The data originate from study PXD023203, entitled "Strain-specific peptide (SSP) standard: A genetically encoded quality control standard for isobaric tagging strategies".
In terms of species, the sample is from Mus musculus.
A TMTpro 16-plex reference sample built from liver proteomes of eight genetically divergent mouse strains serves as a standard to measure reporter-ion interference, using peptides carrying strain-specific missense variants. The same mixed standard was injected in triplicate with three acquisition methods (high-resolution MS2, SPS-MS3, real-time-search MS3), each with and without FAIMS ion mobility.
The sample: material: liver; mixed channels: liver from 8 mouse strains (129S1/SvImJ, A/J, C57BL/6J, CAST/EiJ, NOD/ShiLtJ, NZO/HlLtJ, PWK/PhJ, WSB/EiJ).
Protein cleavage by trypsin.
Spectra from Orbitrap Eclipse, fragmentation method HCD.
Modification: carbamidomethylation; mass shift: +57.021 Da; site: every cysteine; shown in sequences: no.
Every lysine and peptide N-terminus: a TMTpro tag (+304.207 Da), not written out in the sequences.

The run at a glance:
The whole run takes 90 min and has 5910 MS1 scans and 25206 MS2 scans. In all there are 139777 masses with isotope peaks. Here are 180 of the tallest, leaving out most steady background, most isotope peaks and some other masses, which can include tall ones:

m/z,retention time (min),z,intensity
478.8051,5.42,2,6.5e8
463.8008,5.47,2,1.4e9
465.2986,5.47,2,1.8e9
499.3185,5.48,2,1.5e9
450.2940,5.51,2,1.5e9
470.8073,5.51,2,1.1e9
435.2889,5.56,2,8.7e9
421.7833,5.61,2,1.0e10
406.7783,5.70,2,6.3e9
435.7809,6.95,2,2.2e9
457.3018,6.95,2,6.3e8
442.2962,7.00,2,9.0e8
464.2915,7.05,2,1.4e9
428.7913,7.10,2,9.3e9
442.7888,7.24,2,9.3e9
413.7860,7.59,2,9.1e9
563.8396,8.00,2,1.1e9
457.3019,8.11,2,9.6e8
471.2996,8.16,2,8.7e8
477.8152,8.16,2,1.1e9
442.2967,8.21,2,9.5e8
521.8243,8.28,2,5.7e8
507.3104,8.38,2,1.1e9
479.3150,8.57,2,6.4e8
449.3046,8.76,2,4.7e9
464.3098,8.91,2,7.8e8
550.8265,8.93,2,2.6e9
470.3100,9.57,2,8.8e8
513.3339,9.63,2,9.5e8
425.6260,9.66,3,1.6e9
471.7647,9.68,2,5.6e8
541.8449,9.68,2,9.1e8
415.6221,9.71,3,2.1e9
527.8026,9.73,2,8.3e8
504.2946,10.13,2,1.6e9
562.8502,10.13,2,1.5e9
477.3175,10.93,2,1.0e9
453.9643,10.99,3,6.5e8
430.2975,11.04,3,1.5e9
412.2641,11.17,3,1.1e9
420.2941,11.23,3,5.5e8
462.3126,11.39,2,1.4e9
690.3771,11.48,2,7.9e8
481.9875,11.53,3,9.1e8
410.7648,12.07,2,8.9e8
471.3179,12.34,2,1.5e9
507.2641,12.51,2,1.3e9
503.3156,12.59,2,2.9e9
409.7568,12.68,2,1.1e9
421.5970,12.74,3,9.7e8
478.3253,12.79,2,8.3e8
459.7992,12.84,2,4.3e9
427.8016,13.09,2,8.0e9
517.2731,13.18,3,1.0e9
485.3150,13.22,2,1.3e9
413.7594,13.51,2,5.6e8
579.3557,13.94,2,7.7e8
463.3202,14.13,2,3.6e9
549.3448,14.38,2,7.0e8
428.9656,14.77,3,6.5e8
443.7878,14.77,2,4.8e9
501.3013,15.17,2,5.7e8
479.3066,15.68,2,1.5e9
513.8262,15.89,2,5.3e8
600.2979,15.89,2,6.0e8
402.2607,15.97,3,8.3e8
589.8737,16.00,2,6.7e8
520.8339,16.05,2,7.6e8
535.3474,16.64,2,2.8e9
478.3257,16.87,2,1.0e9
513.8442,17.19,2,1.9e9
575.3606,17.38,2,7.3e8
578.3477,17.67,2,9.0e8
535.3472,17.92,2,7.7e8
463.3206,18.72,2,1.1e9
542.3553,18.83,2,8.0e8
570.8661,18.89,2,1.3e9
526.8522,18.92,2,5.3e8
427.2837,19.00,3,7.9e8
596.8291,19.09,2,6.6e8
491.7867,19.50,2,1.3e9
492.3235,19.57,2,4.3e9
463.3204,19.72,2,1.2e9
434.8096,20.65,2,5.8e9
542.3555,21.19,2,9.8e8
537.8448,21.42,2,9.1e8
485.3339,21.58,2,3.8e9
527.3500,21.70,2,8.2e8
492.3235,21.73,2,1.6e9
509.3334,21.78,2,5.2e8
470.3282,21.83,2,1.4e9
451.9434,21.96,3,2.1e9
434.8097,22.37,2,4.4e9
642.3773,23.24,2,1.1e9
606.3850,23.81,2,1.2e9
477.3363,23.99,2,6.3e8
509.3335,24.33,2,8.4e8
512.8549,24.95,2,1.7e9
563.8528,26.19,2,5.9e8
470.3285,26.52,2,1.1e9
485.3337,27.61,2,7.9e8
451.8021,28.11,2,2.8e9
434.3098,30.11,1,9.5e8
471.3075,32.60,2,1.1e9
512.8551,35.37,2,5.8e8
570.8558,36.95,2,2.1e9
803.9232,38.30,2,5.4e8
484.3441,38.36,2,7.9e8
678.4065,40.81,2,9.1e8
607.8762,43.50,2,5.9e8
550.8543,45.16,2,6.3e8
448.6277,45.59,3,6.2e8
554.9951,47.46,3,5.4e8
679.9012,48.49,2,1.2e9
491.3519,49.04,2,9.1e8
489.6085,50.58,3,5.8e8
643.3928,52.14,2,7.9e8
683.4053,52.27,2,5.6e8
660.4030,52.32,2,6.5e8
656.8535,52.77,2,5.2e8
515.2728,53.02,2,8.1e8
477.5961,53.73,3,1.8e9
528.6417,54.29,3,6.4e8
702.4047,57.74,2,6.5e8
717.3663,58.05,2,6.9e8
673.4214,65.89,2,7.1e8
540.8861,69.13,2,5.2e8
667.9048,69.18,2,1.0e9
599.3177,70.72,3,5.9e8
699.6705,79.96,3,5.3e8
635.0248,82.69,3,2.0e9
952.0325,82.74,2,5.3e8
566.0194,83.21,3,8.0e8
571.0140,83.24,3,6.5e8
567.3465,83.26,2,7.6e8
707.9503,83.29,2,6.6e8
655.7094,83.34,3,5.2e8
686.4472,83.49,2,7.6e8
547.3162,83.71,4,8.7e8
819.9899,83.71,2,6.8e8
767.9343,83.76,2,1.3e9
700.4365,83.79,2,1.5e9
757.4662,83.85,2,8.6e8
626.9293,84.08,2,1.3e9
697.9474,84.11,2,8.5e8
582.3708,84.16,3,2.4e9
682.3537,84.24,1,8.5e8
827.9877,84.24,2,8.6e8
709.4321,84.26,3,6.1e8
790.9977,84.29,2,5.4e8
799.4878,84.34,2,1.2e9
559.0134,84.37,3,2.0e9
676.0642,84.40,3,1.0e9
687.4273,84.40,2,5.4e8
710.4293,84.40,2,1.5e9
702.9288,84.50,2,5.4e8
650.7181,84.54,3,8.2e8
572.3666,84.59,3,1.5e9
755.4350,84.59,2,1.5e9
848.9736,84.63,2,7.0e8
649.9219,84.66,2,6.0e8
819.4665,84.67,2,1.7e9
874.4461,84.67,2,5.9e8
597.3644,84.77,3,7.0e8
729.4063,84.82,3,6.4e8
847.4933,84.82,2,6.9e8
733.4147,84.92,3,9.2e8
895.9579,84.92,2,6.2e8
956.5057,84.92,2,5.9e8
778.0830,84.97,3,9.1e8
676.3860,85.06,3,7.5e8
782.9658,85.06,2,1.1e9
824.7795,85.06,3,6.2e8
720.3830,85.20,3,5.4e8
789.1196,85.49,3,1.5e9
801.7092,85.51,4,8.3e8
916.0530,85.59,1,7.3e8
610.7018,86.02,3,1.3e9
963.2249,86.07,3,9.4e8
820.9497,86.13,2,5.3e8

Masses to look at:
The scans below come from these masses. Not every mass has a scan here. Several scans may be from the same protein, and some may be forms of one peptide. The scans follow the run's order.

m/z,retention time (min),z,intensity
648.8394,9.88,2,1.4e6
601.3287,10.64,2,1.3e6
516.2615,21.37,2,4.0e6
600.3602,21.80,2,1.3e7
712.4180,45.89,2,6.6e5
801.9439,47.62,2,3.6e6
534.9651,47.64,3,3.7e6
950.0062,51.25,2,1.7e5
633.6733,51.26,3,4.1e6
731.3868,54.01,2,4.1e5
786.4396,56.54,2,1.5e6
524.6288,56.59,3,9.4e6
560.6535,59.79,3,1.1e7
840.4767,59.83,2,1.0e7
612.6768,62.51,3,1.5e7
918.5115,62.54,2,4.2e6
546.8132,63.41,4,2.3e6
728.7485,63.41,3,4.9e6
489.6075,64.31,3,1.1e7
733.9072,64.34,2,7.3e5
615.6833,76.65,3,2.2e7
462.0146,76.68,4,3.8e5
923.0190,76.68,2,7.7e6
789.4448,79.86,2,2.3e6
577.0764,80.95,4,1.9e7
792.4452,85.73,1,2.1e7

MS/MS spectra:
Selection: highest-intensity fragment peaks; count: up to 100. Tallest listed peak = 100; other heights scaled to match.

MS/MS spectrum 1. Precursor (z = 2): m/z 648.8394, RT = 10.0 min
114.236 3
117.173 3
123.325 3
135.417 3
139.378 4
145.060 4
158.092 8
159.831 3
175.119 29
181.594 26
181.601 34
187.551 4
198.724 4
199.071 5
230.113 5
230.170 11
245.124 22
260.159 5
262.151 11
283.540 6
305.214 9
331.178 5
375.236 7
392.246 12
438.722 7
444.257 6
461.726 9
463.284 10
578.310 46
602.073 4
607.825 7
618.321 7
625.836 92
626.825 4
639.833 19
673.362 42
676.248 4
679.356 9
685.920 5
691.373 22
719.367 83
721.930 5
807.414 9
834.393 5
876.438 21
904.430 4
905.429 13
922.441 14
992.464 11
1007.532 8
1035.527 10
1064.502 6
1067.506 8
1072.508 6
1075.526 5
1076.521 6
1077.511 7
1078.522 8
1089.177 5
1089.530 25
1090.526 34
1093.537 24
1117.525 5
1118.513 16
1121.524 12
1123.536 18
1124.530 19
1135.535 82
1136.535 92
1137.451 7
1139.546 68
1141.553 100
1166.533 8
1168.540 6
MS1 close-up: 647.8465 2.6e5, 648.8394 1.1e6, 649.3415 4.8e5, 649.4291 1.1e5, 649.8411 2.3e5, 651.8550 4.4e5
Ions assigned:
175.119  y1 +R
262.151  y2 +S
375.236  y3 +I
618.321  y5 +QS(fo)
719.367  y6 +T
834.393  y7 +D
905.429  y8 +A
392.246  b1 +S
463.284  b2 +A
578.310  b3 +D
679.356  b4 +T
807.414  b5 +Q
922.441  b6 +S(fo)
1035.527  b7 +I
158.092  y1-NH3
245.124  y2-NH3
904.430  b6-H2O
1007.532  a7
639.833  prec-H2O²⁺
305.214  cleaved tag
Best match: SADTQS(fo)ISR
Posterior probability: 0.90
Source protein: Glycerol-3-phosphate dehydrogenase, mitochondrial (Gpd2, Q64521)

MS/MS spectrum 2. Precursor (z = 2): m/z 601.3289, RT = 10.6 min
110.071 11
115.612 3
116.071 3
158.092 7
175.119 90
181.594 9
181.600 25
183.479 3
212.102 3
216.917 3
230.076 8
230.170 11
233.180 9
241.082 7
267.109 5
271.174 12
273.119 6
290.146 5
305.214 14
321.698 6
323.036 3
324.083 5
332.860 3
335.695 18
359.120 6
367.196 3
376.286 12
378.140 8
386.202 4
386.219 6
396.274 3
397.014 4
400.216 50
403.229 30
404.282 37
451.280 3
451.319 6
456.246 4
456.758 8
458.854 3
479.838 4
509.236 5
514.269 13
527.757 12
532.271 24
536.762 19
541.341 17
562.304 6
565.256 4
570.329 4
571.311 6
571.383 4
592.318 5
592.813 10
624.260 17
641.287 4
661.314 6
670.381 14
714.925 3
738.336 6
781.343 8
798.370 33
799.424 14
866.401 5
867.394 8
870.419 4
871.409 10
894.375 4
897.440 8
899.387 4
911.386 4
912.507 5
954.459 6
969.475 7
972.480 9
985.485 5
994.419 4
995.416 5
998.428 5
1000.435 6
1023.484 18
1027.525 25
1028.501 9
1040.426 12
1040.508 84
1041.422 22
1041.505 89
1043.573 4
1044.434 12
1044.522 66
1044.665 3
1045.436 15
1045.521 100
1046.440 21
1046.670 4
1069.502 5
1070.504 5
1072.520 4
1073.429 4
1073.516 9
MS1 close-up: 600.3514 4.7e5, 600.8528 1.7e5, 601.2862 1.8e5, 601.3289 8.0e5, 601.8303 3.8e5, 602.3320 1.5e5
Ions assigned:
175.119  y1 +R
290.146  y2 +D
403.229  y3 +I
532.271  y4 +E
661.314  y5 +E
798.370  y6 +H
404.282  b1 +V
541.341  b2 +H
670.381  b3 +E
799.424  b4 +E
400.216  b4²⁺
912.507  b5 +I
456.758  b5²⁺
514.269  b6²⁺ +D
158.092  y1-NH3
273.119  y2-NH3
386.202  y3-NH3
781.343  y6-NH3
376.286  a1
592.318  prec-H2O²⁺
592.813  prec-NH3²⁺
509.236  internal HEEI
110.071  H immonium
305.214  cleaved tag
Best match: VHEEIDR
Posterior probability: 0.60
Lower-ranked matches: VHEELDR - 0.40
I/L variants: identical fragment masses.
Source protein: Cytochrome P450 2A5 (Cyp2a5, P20852) (or a close relative)

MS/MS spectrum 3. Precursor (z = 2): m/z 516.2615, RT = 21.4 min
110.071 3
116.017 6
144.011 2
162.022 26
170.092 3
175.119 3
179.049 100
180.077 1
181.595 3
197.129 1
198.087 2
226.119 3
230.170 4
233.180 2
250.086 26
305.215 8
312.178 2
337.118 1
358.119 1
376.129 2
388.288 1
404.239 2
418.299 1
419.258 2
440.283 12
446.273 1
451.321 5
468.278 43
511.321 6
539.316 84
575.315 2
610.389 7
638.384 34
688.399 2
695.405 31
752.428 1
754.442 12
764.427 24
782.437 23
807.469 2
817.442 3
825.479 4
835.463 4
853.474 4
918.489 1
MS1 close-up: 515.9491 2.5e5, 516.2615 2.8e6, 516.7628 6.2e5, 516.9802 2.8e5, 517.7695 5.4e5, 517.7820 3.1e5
Ions assigned:
179.049  y1 +C
250.086  y2 +A
337.118  y3 +S
468.278  b1 +Y
539.316  b2 +A
638.384  b3 +V
695.405  b4 +G
782.437  b5 +S
853.474  b6 +A
376.129  y4-H2O
764.427  b5-H2O
835.463  b6-H2O
440.283  a1
511.321  a2
610.389  a3
754.442  a5
825.479  a6
305.215  cleaved tag
Best match: YAVGSAC
Posterior probability: 0.99
Source protein: 3-ketoacyl-CoA thiolase, mitochondrial (Acaa2, Q8BWT1)

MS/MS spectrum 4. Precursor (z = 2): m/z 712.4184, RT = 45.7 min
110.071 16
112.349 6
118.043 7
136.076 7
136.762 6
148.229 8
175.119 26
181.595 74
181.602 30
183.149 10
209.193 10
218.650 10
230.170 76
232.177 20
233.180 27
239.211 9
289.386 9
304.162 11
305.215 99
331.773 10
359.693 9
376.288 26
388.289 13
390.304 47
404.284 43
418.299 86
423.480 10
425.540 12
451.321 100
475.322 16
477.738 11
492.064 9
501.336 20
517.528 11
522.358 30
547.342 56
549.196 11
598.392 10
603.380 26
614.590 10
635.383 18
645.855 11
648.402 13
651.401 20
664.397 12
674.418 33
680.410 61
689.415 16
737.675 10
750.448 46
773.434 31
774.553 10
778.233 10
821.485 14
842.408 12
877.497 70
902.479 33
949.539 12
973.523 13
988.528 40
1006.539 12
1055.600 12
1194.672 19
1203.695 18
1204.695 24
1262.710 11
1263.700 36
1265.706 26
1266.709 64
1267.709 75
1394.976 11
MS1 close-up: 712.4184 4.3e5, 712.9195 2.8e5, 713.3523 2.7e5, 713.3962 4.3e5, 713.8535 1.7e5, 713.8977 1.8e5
Ions assigned:
451.321  y1 +K
522.358  y2 +A
651.401  y3 +E
877.497  y5 +PE
1006.539  y6 +T(fo)
418.299  b1 +I
547.342  b2 +T(fo)
773.434  b4 +PE
902.479  b5 +E
973.523  b6 +A
988.528  y6-H2O
390.304  a1
305.215  cleaved tag
Best match: IT(fo)PEEAK
Posterior probability: 0.90
Source protein: Small ribosomal subunit protein eS4 (Rps4x, P62702)

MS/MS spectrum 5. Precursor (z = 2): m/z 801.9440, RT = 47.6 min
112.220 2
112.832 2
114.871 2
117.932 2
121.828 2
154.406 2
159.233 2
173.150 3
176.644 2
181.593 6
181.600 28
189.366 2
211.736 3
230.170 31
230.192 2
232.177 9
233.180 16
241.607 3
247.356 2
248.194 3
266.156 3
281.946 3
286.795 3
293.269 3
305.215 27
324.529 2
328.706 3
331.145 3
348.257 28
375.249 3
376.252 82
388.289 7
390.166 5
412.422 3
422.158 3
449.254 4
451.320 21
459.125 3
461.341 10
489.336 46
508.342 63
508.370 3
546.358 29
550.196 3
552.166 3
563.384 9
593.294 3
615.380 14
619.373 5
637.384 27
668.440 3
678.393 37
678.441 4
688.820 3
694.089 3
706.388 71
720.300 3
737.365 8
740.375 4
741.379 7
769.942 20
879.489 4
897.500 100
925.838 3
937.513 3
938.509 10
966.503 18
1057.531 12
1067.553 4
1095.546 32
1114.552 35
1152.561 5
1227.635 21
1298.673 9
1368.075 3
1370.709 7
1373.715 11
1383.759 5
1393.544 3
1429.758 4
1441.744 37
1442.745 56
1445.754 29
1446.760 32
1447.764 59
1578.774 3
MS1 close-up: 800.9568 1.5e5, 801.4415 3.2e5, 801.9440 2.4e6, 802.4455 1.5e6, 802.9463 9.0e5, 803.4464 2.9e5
Ions assigned:
451.320  y1 +K
508.342  y2 +G
637.384  y3 +E
897.500  y5 +PY
449.254  y5²⁺
1057.531  y6 +C
1114.552  y7 +G
1227.635  y8 +L
376.252  b1 +A
489.336  b2 +L
546.358  b3 +G
706.388  b4 +C
966.503  b6 +PY
1095.546  b7 +E
1152.561  b8 +G
619.373  y3-H2O
879.489  y5-H2O
348.257  a1
461.341  a2
678.393  a4
938.509  a6
1067.553  a7
331.145  internal LGC
390.166  internal PYE
550.196  internal CPYE
305.215  cleaved tag
Best match: ALGCPYEGK
Posterior probability: 0.99
Source protein: Hydroxymethylglutaryl-CoA lyase, mitochondrial (Hmgcl, P38060)

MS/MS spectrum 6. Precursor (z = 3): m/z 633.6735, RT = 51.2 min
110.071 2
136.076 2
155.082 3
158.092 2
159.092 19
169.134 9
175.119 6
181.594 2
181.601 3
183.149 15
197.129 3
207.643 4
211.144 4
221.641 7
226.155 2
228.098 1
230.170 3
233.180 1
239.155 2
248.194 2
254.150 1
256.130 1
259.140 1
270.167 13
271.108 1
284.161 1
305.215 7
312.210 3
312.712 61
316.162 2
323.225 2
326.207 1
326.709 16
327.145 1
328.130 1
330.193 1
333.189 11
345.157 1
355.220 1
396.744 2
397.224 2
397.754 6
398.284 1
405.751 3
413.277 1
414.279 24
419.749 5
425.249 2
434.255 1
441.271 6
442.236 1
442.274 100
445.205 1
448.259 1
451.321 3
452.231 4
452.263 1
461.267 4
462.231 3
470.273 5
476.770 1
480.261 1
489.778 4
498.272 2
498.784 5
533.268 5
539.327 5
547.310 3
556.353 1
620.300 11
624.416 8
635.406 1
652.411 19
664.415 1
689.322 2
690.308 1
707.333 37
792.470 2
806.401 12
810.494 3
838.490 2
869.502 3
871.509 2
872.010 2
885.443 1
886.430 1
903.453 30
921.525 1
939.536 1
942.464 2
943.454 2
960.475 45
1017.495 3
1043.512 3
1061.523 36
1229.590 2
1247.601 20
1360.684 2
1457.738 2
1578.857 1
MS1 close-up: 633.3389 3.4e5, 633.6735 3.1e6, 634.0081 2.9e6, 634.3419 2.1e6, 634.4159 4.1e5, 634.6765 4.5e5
Ions assigned:
175.119  y1 +R
333.189  y3 +GT
462.231  y4 +E
533.268  y5 +A
620.300  y6 +S
707.333  y7 +S
806.401  y8 +V
903.453  y9 +P
452.231  y9²⁺
960.475  y10 +G
1061.523  y11 +T
1247.601  y12 +W
1360.684  y13 +L
1457.738  y14 +P
442.274  b1 +H
221.641  b1²⁺
539.327  b2 +P
270.167  b2²⁺
652.411  b3 +L
326.709  b3²⁺
838.490  b4 +W
419.749  b4²⁺
939.536  b5 +T
470.273  b5²⁺
498.784  b6²⁺ +G
547.310  b7²⁺ +P
158.092  y1-NH3
259.140  y2-NH3
316.162  y3-NH3
445.205  y4-NH3
689.322  y7-H2O
690.308  y7-NH3
885.443  y9-H2O
886.430  y9-NH3
942.464  y10-H2O
943.454  y10-NH3
1043.512  y11-H2O
1229.590  y12-H2O
921.525  b5-H2O
461.267  b5-H2O²⁺
489.778  b6-H2O²⁺
414.279  a1
624.416  a3
810.494  a4
155.082  internal GP
169.134  internal PV-CO
183.149  internal PL-CO
197.129  internal PV
211.144  internal PL
254.150  internal GPV
256.130  internal TGP
284.161  internal PVS
327.145  internal WTG-H2O
345.157  internal WTG
397.224  internal PLW
442.236  internal PVSSA
498.272  internal PLWT
110.071  H immonium
159.092  W immonium
305.215  cleaved tag
Best match: HPLWTGPVSSAEGTR
Posterior probability: 0.99
Source protein: Carbonic anhydrase 5A, mitochondrial (Ca5a, P23589)

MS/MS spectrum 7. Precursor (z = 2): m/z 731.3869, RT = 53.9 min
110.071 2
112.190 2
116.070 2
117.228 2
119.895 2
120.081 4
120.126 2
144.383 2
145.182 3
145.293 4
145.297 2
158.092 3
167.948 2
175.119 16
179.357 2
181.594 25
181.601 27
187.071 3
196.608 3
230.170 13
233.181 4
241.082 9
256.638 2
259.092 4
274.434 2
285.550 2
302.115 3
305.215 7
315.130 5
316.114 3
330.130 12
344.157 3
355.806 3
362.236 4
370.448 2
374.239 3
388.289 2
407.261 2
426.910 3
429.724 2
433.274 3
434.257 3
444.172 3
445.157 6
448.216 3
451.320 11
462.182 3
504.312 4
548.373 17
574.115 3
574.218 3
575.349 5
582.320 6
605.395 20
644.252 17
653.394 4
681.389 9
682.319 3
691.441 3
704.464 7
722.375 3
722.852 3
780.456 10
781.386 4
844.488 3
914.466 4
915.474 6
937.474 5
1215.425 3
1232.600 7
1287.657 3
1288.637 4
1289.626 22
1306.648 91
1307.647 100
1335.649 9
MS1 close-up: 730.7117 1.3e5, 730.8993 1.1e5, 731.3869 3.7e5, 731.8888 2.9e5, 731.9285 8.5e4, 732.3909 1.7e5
Ions assigned:
175.119  y1 +R
448.216  y4 +SGE
682.319  y6 +FS
781.386  y7 +V
937.474  y9 +GV
362.236  b1 +G
582.320  b3 +YG
681.389  b4 +V
780.456  b5 +V
1287.657  b10
158.092  y1-NH3
344.157  y3-NH3
653.394  a4
722.375  prec-H2O²⁺
120.081  F immonium
305.215  cleaved tag
Best match: GYGVVFSSGER
Posterior probability: 0.90
Source protein: Cytochrome P450 2A5 (Cyp2a5, P20852)

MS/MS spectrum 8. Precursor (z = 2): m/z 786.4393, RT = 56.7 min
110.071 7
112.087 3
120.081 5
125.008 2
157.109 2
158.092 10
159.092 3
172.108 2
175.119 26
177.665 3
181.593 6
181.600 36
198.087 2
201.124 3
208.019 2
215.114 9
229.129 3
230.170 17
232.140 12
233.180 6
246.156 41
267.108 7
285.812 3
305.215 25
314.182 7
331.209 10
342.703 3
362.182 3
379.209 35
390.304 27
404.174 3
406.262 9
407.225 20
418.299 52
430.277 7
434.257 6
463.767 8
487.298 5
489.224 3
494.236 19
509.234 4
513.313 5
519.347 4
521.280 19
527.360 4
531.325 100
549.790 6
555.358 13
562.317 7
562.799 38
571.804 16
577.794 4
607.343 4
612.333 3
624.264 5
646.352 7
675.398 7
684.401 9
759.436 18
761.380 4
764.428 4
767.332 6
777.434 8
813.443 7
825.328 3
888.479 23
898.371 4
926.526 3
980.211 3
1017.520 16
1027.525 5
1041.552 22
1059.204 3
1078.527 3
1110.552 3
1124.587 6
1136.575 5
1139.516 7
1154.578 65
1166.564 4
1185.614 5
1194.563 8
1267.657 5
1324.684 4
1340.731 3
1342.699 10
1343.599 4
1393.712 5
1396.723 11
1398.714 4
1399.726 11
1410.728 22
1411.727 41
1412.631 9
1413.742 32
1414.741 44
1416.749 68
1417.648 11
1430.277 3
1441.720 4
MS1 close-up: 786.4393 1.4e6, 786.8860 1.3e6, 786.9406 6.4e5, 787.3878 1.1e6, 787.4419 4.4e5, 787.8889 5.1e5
Ions assigned:
175.119  y1 +R
232.140  y2 +G
331.209  y3 +V
430.277  y4 +V
531.325  y5 +T
646.352  y6 +D
759.436  y7 +L
888.479  y8 +E
1017.520  y9 +E
1154.578  y10 +H
577.794  y10²⁺
418.299  b1 +I
555.358  b2 +H
684.401  b3 +E
813.443  b4 +E
926.526  b5 +L
463.767  b5²⁺
1041.552  b6 +D
521.280  b6²⁺
571.804  b7²⁺ +T
1340.731  b9 +VV
157.109  y1-H2O
158.092  y1-NH3
215.114  y2-NH3
314.182  y3-NH3
513.313  y5-H2O
1136.575  y10-H2O
1124.587  b7-H2O
562.799  b7-H2O²⁺
612.333  b8-H2O²⁺
390.304  a1
527.360  a2
777.434  prec-H2O²⁺
201.124  internal TV
267.108  internal HE
509.234  internal HEEL
110.071  H immonium
112.087  R-NH3 immonium
305.215  cleaved tag
Best match: IHEELDTVVGR
Posterior probability: 0.99
Source protein: Cytochrome P450 1A2 (Cyp1a2, P00186)

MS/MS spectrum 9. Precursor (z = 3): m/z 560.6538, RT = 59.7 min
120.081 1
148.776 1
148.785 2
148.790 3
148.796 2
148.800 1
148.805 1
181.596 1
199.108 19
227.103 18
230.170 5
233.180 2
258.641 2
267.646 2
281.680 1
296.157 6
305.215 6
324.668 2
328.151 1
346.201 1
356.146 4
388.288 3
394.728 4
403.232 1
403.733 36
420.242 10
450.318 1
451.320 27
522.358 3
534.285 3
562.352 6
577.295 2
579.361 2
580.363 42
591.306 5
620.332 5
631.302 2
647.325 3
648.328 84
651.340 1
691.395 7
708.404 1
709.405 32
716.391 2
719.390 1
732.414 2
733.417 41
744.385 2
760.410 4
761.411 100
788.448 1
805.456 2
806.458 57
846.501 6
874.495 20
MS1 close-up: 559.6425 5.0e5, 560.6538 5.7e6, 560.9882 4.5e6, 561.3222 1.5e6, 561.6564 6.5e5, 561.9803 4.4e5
Ions assigned:
451.320  y1 +K
580.363  y2 +E
709.405  y3 +E
806.458  y4 +P
403.733  y4²⁺
420.242  b1 +D
534.285  b2 +N
591.306  b3 +G
648.328  b4 +G
761.411  b5 +L
874.495  b6 +I
562.352  y2-H2O
281.680  y2-H2O²⁺
691.395  y3-H2O
346.201  y3-H2O²⁺
788.448  y4-H2O
394.728  y4-H2O²⁺
631.302  b4-NH3
744.385  b5-NH3
620.332  a4
733.417  a5
846.501  a6
199.108  internal PE-CO
227.103  internal PE
356.146  internal PEE
305.215  cleaved tag
Best match: DNGGLIPEEK
Posterior probability: 0.99
Source protein: Cytochrome P450 1A2 (Cyp1a2, P00186)

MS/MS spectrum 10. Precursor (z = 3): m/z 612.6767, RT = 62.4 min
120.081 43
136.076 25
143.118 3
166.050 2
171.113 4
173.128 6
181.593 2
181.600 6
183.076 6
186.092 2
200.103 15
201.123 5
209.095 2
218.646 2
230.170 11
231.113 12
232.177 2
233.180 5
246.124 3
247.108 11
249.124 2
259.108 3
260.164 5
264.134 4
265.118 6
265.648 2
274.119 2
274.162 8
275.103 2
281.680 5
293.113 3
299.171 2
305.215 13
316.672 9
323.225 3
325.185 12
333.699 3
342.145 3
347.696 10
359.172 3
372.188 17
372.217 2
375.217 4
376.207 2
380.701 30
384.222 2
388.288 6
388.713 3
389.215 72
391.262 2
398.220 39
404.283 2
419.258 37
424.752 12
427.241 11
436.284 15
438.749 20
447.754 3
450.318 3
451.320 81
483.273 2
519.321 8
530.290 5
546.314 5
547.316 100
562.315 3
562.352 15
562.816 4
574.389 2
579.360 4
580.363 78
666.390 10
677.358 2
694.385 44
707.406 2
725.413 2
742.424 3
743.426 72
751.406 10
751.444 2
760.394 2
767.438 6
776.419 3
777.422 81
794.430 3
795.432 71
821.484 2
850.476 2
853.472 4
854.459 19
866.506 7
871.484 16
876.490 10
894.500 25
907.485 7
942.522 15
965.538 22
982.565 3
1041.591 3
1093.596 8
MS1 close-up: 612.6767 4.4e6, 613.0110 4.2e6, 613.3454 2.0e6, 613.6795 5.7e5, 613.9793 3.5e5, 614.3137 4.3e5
Ions assigned:
451.320  y1 +K
580.363  y2 +E
743.426  y3 +Y
372.217  y3²⁺
871.484  y4 +Q
942.522  y5 +A
1041.591  y6 +V
419.258  b1 +N
547.316  b2 +Q
694.385  b3 +F
795.432  b4 +T
894.500  b5 +V
965.538  b6 +A
1093.596  b7 +Q
562.352  y2-H2O
281.680  y2-H2O²⁺
725.413  y3-H2O
853.472  y4-H2O
854.459  y4-NH3
427.241  y4-H2O²⁺
562.816  y7-H2O²⁺
530.290  b2-NH3
677.358  b3-NH3
777.422  b4-H2O
876.490  b5-H2O
391.262  a1
519.321  a2
666.390  a3
767.438  a4
866.506  a5
143.118  internal VA-CO
171.113  internal VA
173.128  internal TV-CO
200.103  internal AQ
201.123  internal TV
231.113  internal FT-H2O
249.124  internal FT
265.118  internal YE-CO
275.103  internal YE-H2O
293.113  internal YE
299.171  internal VAQ
120.081  F immonium
136.076  Y immonium
305.215  cleaved tag
Best match: NQFTVAQYEK
Posterior probability: 0.99
Source protein: Sulfotransferase 1 family member D1 (Sult1d1, Q3UZZ6)

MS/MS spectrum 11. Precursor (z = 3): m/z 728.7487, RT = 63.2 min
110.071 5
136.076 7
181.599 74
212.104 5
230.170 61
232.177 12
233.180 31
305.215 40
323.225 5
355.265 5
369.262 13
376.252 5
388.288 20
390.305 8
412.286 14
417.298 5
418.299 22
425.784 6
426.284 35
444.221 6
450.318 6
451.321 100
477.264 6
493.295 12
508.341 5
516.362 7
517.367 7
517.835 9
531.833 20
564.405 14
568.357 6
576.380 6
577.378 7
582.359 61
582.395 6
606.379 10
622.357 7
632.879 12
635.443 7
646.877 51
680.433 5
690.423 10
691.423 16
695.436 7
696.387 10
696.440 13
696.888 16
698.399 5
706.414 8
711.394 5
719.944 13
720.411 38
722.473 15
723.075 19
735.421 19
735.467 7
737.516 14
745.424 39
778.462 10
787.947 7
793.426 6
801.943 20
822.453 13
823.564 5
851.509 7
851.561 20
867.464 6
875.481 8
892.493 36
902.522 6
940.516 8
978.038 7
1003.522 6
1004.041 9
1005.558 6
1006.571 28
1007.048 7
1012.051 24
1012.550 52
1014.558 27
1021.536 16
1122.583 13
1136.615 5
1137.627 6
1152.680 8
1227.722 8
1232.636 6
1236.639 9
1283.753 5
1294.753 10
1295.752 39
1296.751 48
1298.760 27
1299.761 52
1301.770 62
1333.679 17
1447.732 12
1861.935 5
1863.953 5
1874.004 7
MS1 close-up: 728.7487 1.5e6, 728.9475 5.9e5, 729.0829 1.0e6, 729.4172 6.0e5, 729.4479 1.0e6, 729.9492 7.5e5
Ions assigned:
451.321  y1 +K
582.359  y2 +M
745.424  y3 +Y
892.493  y4 +F
1021.536  y5 +E
1122.583  y6 +T
1333.679  y8 +PN
1447.732  y9 +N
737.516  b1 +K
369.262  b1²⁺
851.561  b2 +N
426.284  b2²⁺
531.833  b4²⁺ +PN
646.877  b6²⁺ +TE
720.411  b7²⁺ +F
801.943  b8²⁺ +Y
867.464  b9²⁺ +M
1003.522  y5-H2O
793.426  b8-NH3²⁺
823.564  a2
723.075  prec-NH3³⁺
136.076  Y immonium
305.215  cleaved tag
Best match: KNPNTEFYMK
Posterior probability: 0.99
Source protein: Cytochrome P450 2A5 (Cyp2a5, P20852) (or a close relative)

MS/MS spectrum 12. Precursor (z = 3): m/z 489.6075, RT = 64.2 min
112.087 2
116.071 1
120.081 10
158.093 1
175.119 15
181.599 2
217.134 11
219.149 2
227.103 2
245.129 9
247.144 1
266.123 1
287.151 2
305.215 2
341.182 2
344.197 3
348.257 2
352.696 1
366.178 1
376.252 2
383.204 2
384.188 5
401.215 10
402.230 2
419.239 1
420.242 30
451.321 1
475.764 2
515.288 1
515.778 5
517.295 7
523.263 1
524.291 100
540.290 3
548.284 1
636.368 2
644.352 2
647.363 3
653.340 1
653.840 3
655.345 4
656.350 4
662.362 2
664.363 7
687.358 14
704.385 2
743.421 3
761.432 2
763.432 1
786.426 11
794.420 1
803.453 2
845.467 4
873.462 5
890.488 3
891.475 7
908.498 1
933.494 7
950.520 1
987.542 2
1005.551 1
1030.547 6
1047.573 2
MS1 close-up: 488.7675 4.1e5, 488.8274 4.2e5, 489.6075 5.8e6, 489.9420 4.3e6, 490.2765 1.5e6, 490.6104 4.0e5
Ions assigned:
175.119  y1 +R
401.215  y3 +PE
704.385  y5 +FR
352.696  y5²⁺
803.453  y6 +V
402.230  y6²⁺
950.520  y7 +F
475.764  y7²⁺
1047.573  y8 +P
524.291  y8²⁺
420.242  b1 +D
517.295  b2 +P
664.363  b3 +F
763.432  b4 +V
158.093  y1-NH3
383.204  y3-H2O
384.188  y3-NH3
540.290  y4-NH3
687.358  y5-NH3
786.426  y6-NH3
933.494  y7-NH3
1030.547  y8-NH3
515.288  y8-H2O²⁺
515.778  y8-NH3²⁺
636.368  a3
217.134  internal PF-CO
219.149  internal FV-CO
227.103  internal PE
245.129  internal PF
247.144  internal FV
344.197  internal PFV
647.363  internal PFVFR
112.087  R-NH3 immonium
120.081  F immonium
305.215  cleaved tag
Best match: DPFVFRPER
Posterior probability: 0.99
Source protein: Cytochrome P450 1A2 (Cyp1a2, P00186)

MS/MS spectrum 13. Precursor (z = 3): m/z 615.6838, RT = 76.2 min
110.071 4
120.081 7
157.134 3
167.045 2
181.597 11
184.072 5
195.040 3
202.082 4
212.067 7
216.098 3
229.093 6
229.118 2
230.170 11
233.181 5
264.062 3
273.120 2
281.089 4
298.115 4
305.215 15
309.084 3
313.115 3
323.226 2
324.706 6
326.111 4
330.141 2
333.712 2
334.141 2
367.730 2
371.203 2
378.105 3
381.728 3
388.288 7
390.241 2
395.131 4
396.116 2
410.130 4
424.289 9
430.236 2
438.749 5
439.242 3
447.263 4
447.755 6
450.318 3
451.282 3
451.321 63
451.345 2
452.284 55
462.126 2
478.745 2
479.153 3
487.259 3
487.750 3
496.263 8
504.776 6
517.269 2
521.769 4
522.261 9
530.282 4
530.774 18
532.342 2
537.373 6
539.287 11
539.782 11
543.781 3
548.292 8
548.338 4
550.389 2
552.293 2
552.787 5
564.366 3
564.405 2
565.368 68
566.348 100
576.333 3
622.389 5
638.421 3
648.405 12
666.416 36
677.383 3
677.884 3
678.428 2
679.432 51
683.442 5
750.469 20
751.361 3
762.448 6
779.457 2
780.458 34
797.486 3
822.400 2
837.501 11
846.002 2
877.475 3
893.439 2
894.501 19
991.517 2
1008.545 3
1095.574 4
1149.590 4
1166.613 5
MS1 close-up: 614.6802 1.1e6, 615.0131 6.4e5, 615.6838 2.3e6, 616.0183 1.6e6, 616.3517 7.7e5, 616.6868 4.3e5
Ions assigned:
451.321  y1 +K
566.348  y2 +D
679.432  y3 +I
750.469  y4 +A
837.501  y5 +S
452.284  b1 +F
565.368  b2 +L
666.416  b3 +T
780.458  b4 +N
894.501  b5 +N
1008.545  b6 +N
1095.574  b7 +S
1166.613  b8 +A
548.338  y2-H2O
648.405  b3-H2O
762.448  b4-H2O
877.475  b5-NH3
991.517  b6-NH3
1149.590  b8-NH3
424.289  a1
537.373  a2
638.421  a3
184.072  internal NS-H2O
202.082  internal NS
216.098  internal TN
229.093  internal NN
229.118  internal ID
273.120  internal NSA
330.141  internal TNN
120.081  F immonium
305.215  cleaved tag
Best match: FLTNNNSAIDK
Posterior probability: 0.99
Source protein: Cytochrome P450 1A2 (Cyp1a2, P00186)

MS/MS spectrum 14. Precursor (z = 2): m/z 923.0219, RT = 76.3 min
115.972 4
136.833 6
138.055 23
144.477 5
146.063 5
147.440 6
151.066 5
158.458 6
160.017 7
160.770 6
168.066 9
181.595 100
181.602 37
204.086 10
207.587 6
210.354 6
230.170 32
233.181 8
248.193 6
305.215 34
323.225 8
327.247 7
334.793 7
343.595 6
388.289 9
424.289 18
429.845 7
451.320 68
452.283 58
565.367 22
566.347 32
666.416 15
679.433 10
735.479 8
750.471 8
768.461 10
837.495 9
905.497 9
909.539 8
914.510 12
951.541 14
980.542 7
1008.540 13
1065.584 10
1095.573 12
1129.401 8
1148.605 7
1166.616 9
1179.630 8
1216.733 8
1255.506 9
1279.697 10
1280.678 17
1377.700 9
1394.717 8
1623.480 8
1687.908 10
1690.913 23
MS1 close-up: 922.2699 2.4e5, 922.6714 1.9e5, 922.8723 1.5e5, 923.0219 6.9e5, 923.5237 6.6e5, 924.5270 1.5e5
Same neutral mass as scan 13, in a different charge state and at about the same time. Shared peaks include scan 13's b6, b7, b8, y1, y2, y3, y4 and y5.
Ions assigned:
451.320  y1 +K
566.347  y2 +D
679.433  y3 +I
750.471  y4 +A
837.495  y5 +S
951.541  y6 +N
1065.584  y7 +N
1179.630  y8 +N
1280.678  y9 +T
452.283  b1 +F
565.367  b2 +L
666.416  b3 +T
1008.540  b6 +NNN
1095.573  b7 +S
1166.616  b8 +A
1279.697  b9 +I
1394.717  b10 +D
1148.605  b8-H2O
1377.700  b10-NH3
424.289  a1
980.542  a6
914.510  prec-NH3²⁺
305.215  cleaved tag
Best match: FLTNNNSAIDK
Posterior probability: 0.99
Source protein: Cytochrome P450 1A2 (Cyp1a2, P00186)

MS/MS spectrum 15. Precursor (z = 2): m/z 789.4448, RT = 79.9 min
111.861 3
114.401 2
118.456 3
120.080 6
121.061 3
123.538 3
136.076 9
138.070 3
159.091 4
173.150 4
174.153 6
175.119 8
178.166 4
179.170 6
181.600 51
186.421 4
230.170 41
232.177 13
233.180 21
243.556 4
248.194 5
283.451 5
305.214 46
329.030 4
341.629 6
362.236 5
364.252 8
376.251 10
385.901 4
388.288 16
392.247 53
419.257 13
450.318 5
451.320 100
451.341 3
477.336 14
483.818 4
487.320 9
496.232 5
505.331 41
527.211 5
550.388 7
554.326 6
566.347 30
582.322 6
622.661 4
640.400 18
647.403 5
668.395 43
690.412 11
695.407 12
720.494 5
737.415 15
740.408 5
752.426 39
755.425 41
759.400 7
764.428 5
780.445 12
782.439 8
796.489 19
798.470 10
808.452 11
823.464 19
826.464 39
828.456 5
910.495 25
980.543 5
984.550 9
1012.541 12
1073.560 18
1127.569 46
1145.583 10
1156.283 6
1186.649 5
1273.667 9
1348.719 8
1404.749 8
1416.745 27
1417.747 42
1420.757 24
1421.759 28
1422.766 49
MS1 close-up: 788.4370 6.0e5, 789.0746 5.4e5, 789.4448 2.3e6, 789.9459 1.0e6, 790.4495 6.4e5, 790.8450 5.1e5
Ions assigned:
451.320  y1 +K
566.347  y2 +D
752.426  y3 +W
823.464  y4 +A
910.495  y5 +S
1073.560  y6 +Y
1186.649  y7 +L
392.247  b1 +S
505.331  b2 +L
668.395  b3 +Y
755.425  b4 +S
826.464  b5 +A
1012.541  b6 +W
1127.569  b7 +D
487.320  b2-H2O
737.415  b4-H2O
808.452  b5-H2O
364.252  a1
477.336  a2
640.400  a3
798.470  a5
984.550  a6
780.445  prec-H2O²⁺
136.076  Y immonium
159.091  W immonium
305.214  cleaved tag
Best match: SLYSAWDK
Posterior probability: 0.99
Source protein: Methanethiol oxidase (Selenbp1, P17563)

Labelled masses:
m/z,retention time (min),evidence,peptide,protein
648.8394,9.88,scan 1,SADTQS(fo)ISR,Gpd2
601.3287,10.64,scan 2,VHEEIDR (I or L uncertain),Cyp2a5 (or a close relative)
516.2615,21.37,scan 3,YAVGSAC,Acaa2
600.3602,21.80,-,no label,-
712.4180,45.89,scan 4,IT(fo)PEEAK,Rps4x
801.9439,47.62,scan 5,ALGCPYEGK,Hmgcl
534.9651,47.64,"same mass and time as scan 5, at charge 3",ALGCPYEGK,Hmgcl
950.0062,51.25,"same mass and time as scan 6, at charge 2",HPLWTGPVSSAEGTR,Ca5a
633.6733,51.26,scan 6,HPLWTGPVSSAEGTR,Ca5a
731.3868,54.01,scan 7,GYGVVFSSGER,Cyp2a5
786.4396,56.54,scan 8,IHEELDTVVGR,Cyp1a2
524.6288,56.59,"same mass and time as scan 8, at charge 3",IHEELDTVVGR,Cyp1a2
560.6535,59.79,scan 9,DNGGLIPEEK,Cyp1a2
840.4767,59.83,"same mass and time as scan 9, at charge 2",DNGGLIPEEK,Cyp1a2
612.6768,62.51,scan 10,NQFTVAQYEK,Sult1d1
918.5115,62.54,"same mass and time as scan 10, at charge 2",NQFTVAQYEK,Sult1d1
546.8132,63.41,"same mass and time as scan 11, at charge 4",KNPNTEFYMK,Cyp2a5 (or a close relative)
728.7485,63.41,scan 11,KNPNTEFYMK,Cyp2a5 (or a close relative)
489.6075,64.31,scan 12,DPFVFRPER,Cyp1a2
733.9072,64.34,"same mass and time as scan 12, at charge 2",DPFVFRPER,Cyp1a2
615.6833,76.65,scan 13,FLTNNNSAIDK,Cyp1a2
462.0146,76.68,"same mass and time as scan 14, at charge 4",FLTNNNSAIDK,Cyp1a2
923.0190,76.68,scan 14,FLTNNNSAIDK,Cyp1a2
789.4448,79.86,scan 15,SLYSAWDK,Selenbp1
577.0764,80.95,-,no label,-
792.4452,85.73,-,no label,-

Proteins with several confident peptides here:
- Scans 2, 7 and 11: 3 peptides of Cytochrome P450 2A5 (Cyp2a5, P20852). These scans cover residues 113-123, 280-289 and 327-333 of its 494 residues. 2 of the peptides could also come from a close relative.
- Scans 8, 9, 12, 13 and 14: 4 peptides of Cytochrome P450 1A2 (Cyp1a2, P00186). These scans cover residues 295-304, 341-351 and 421-440 of its 513 residues.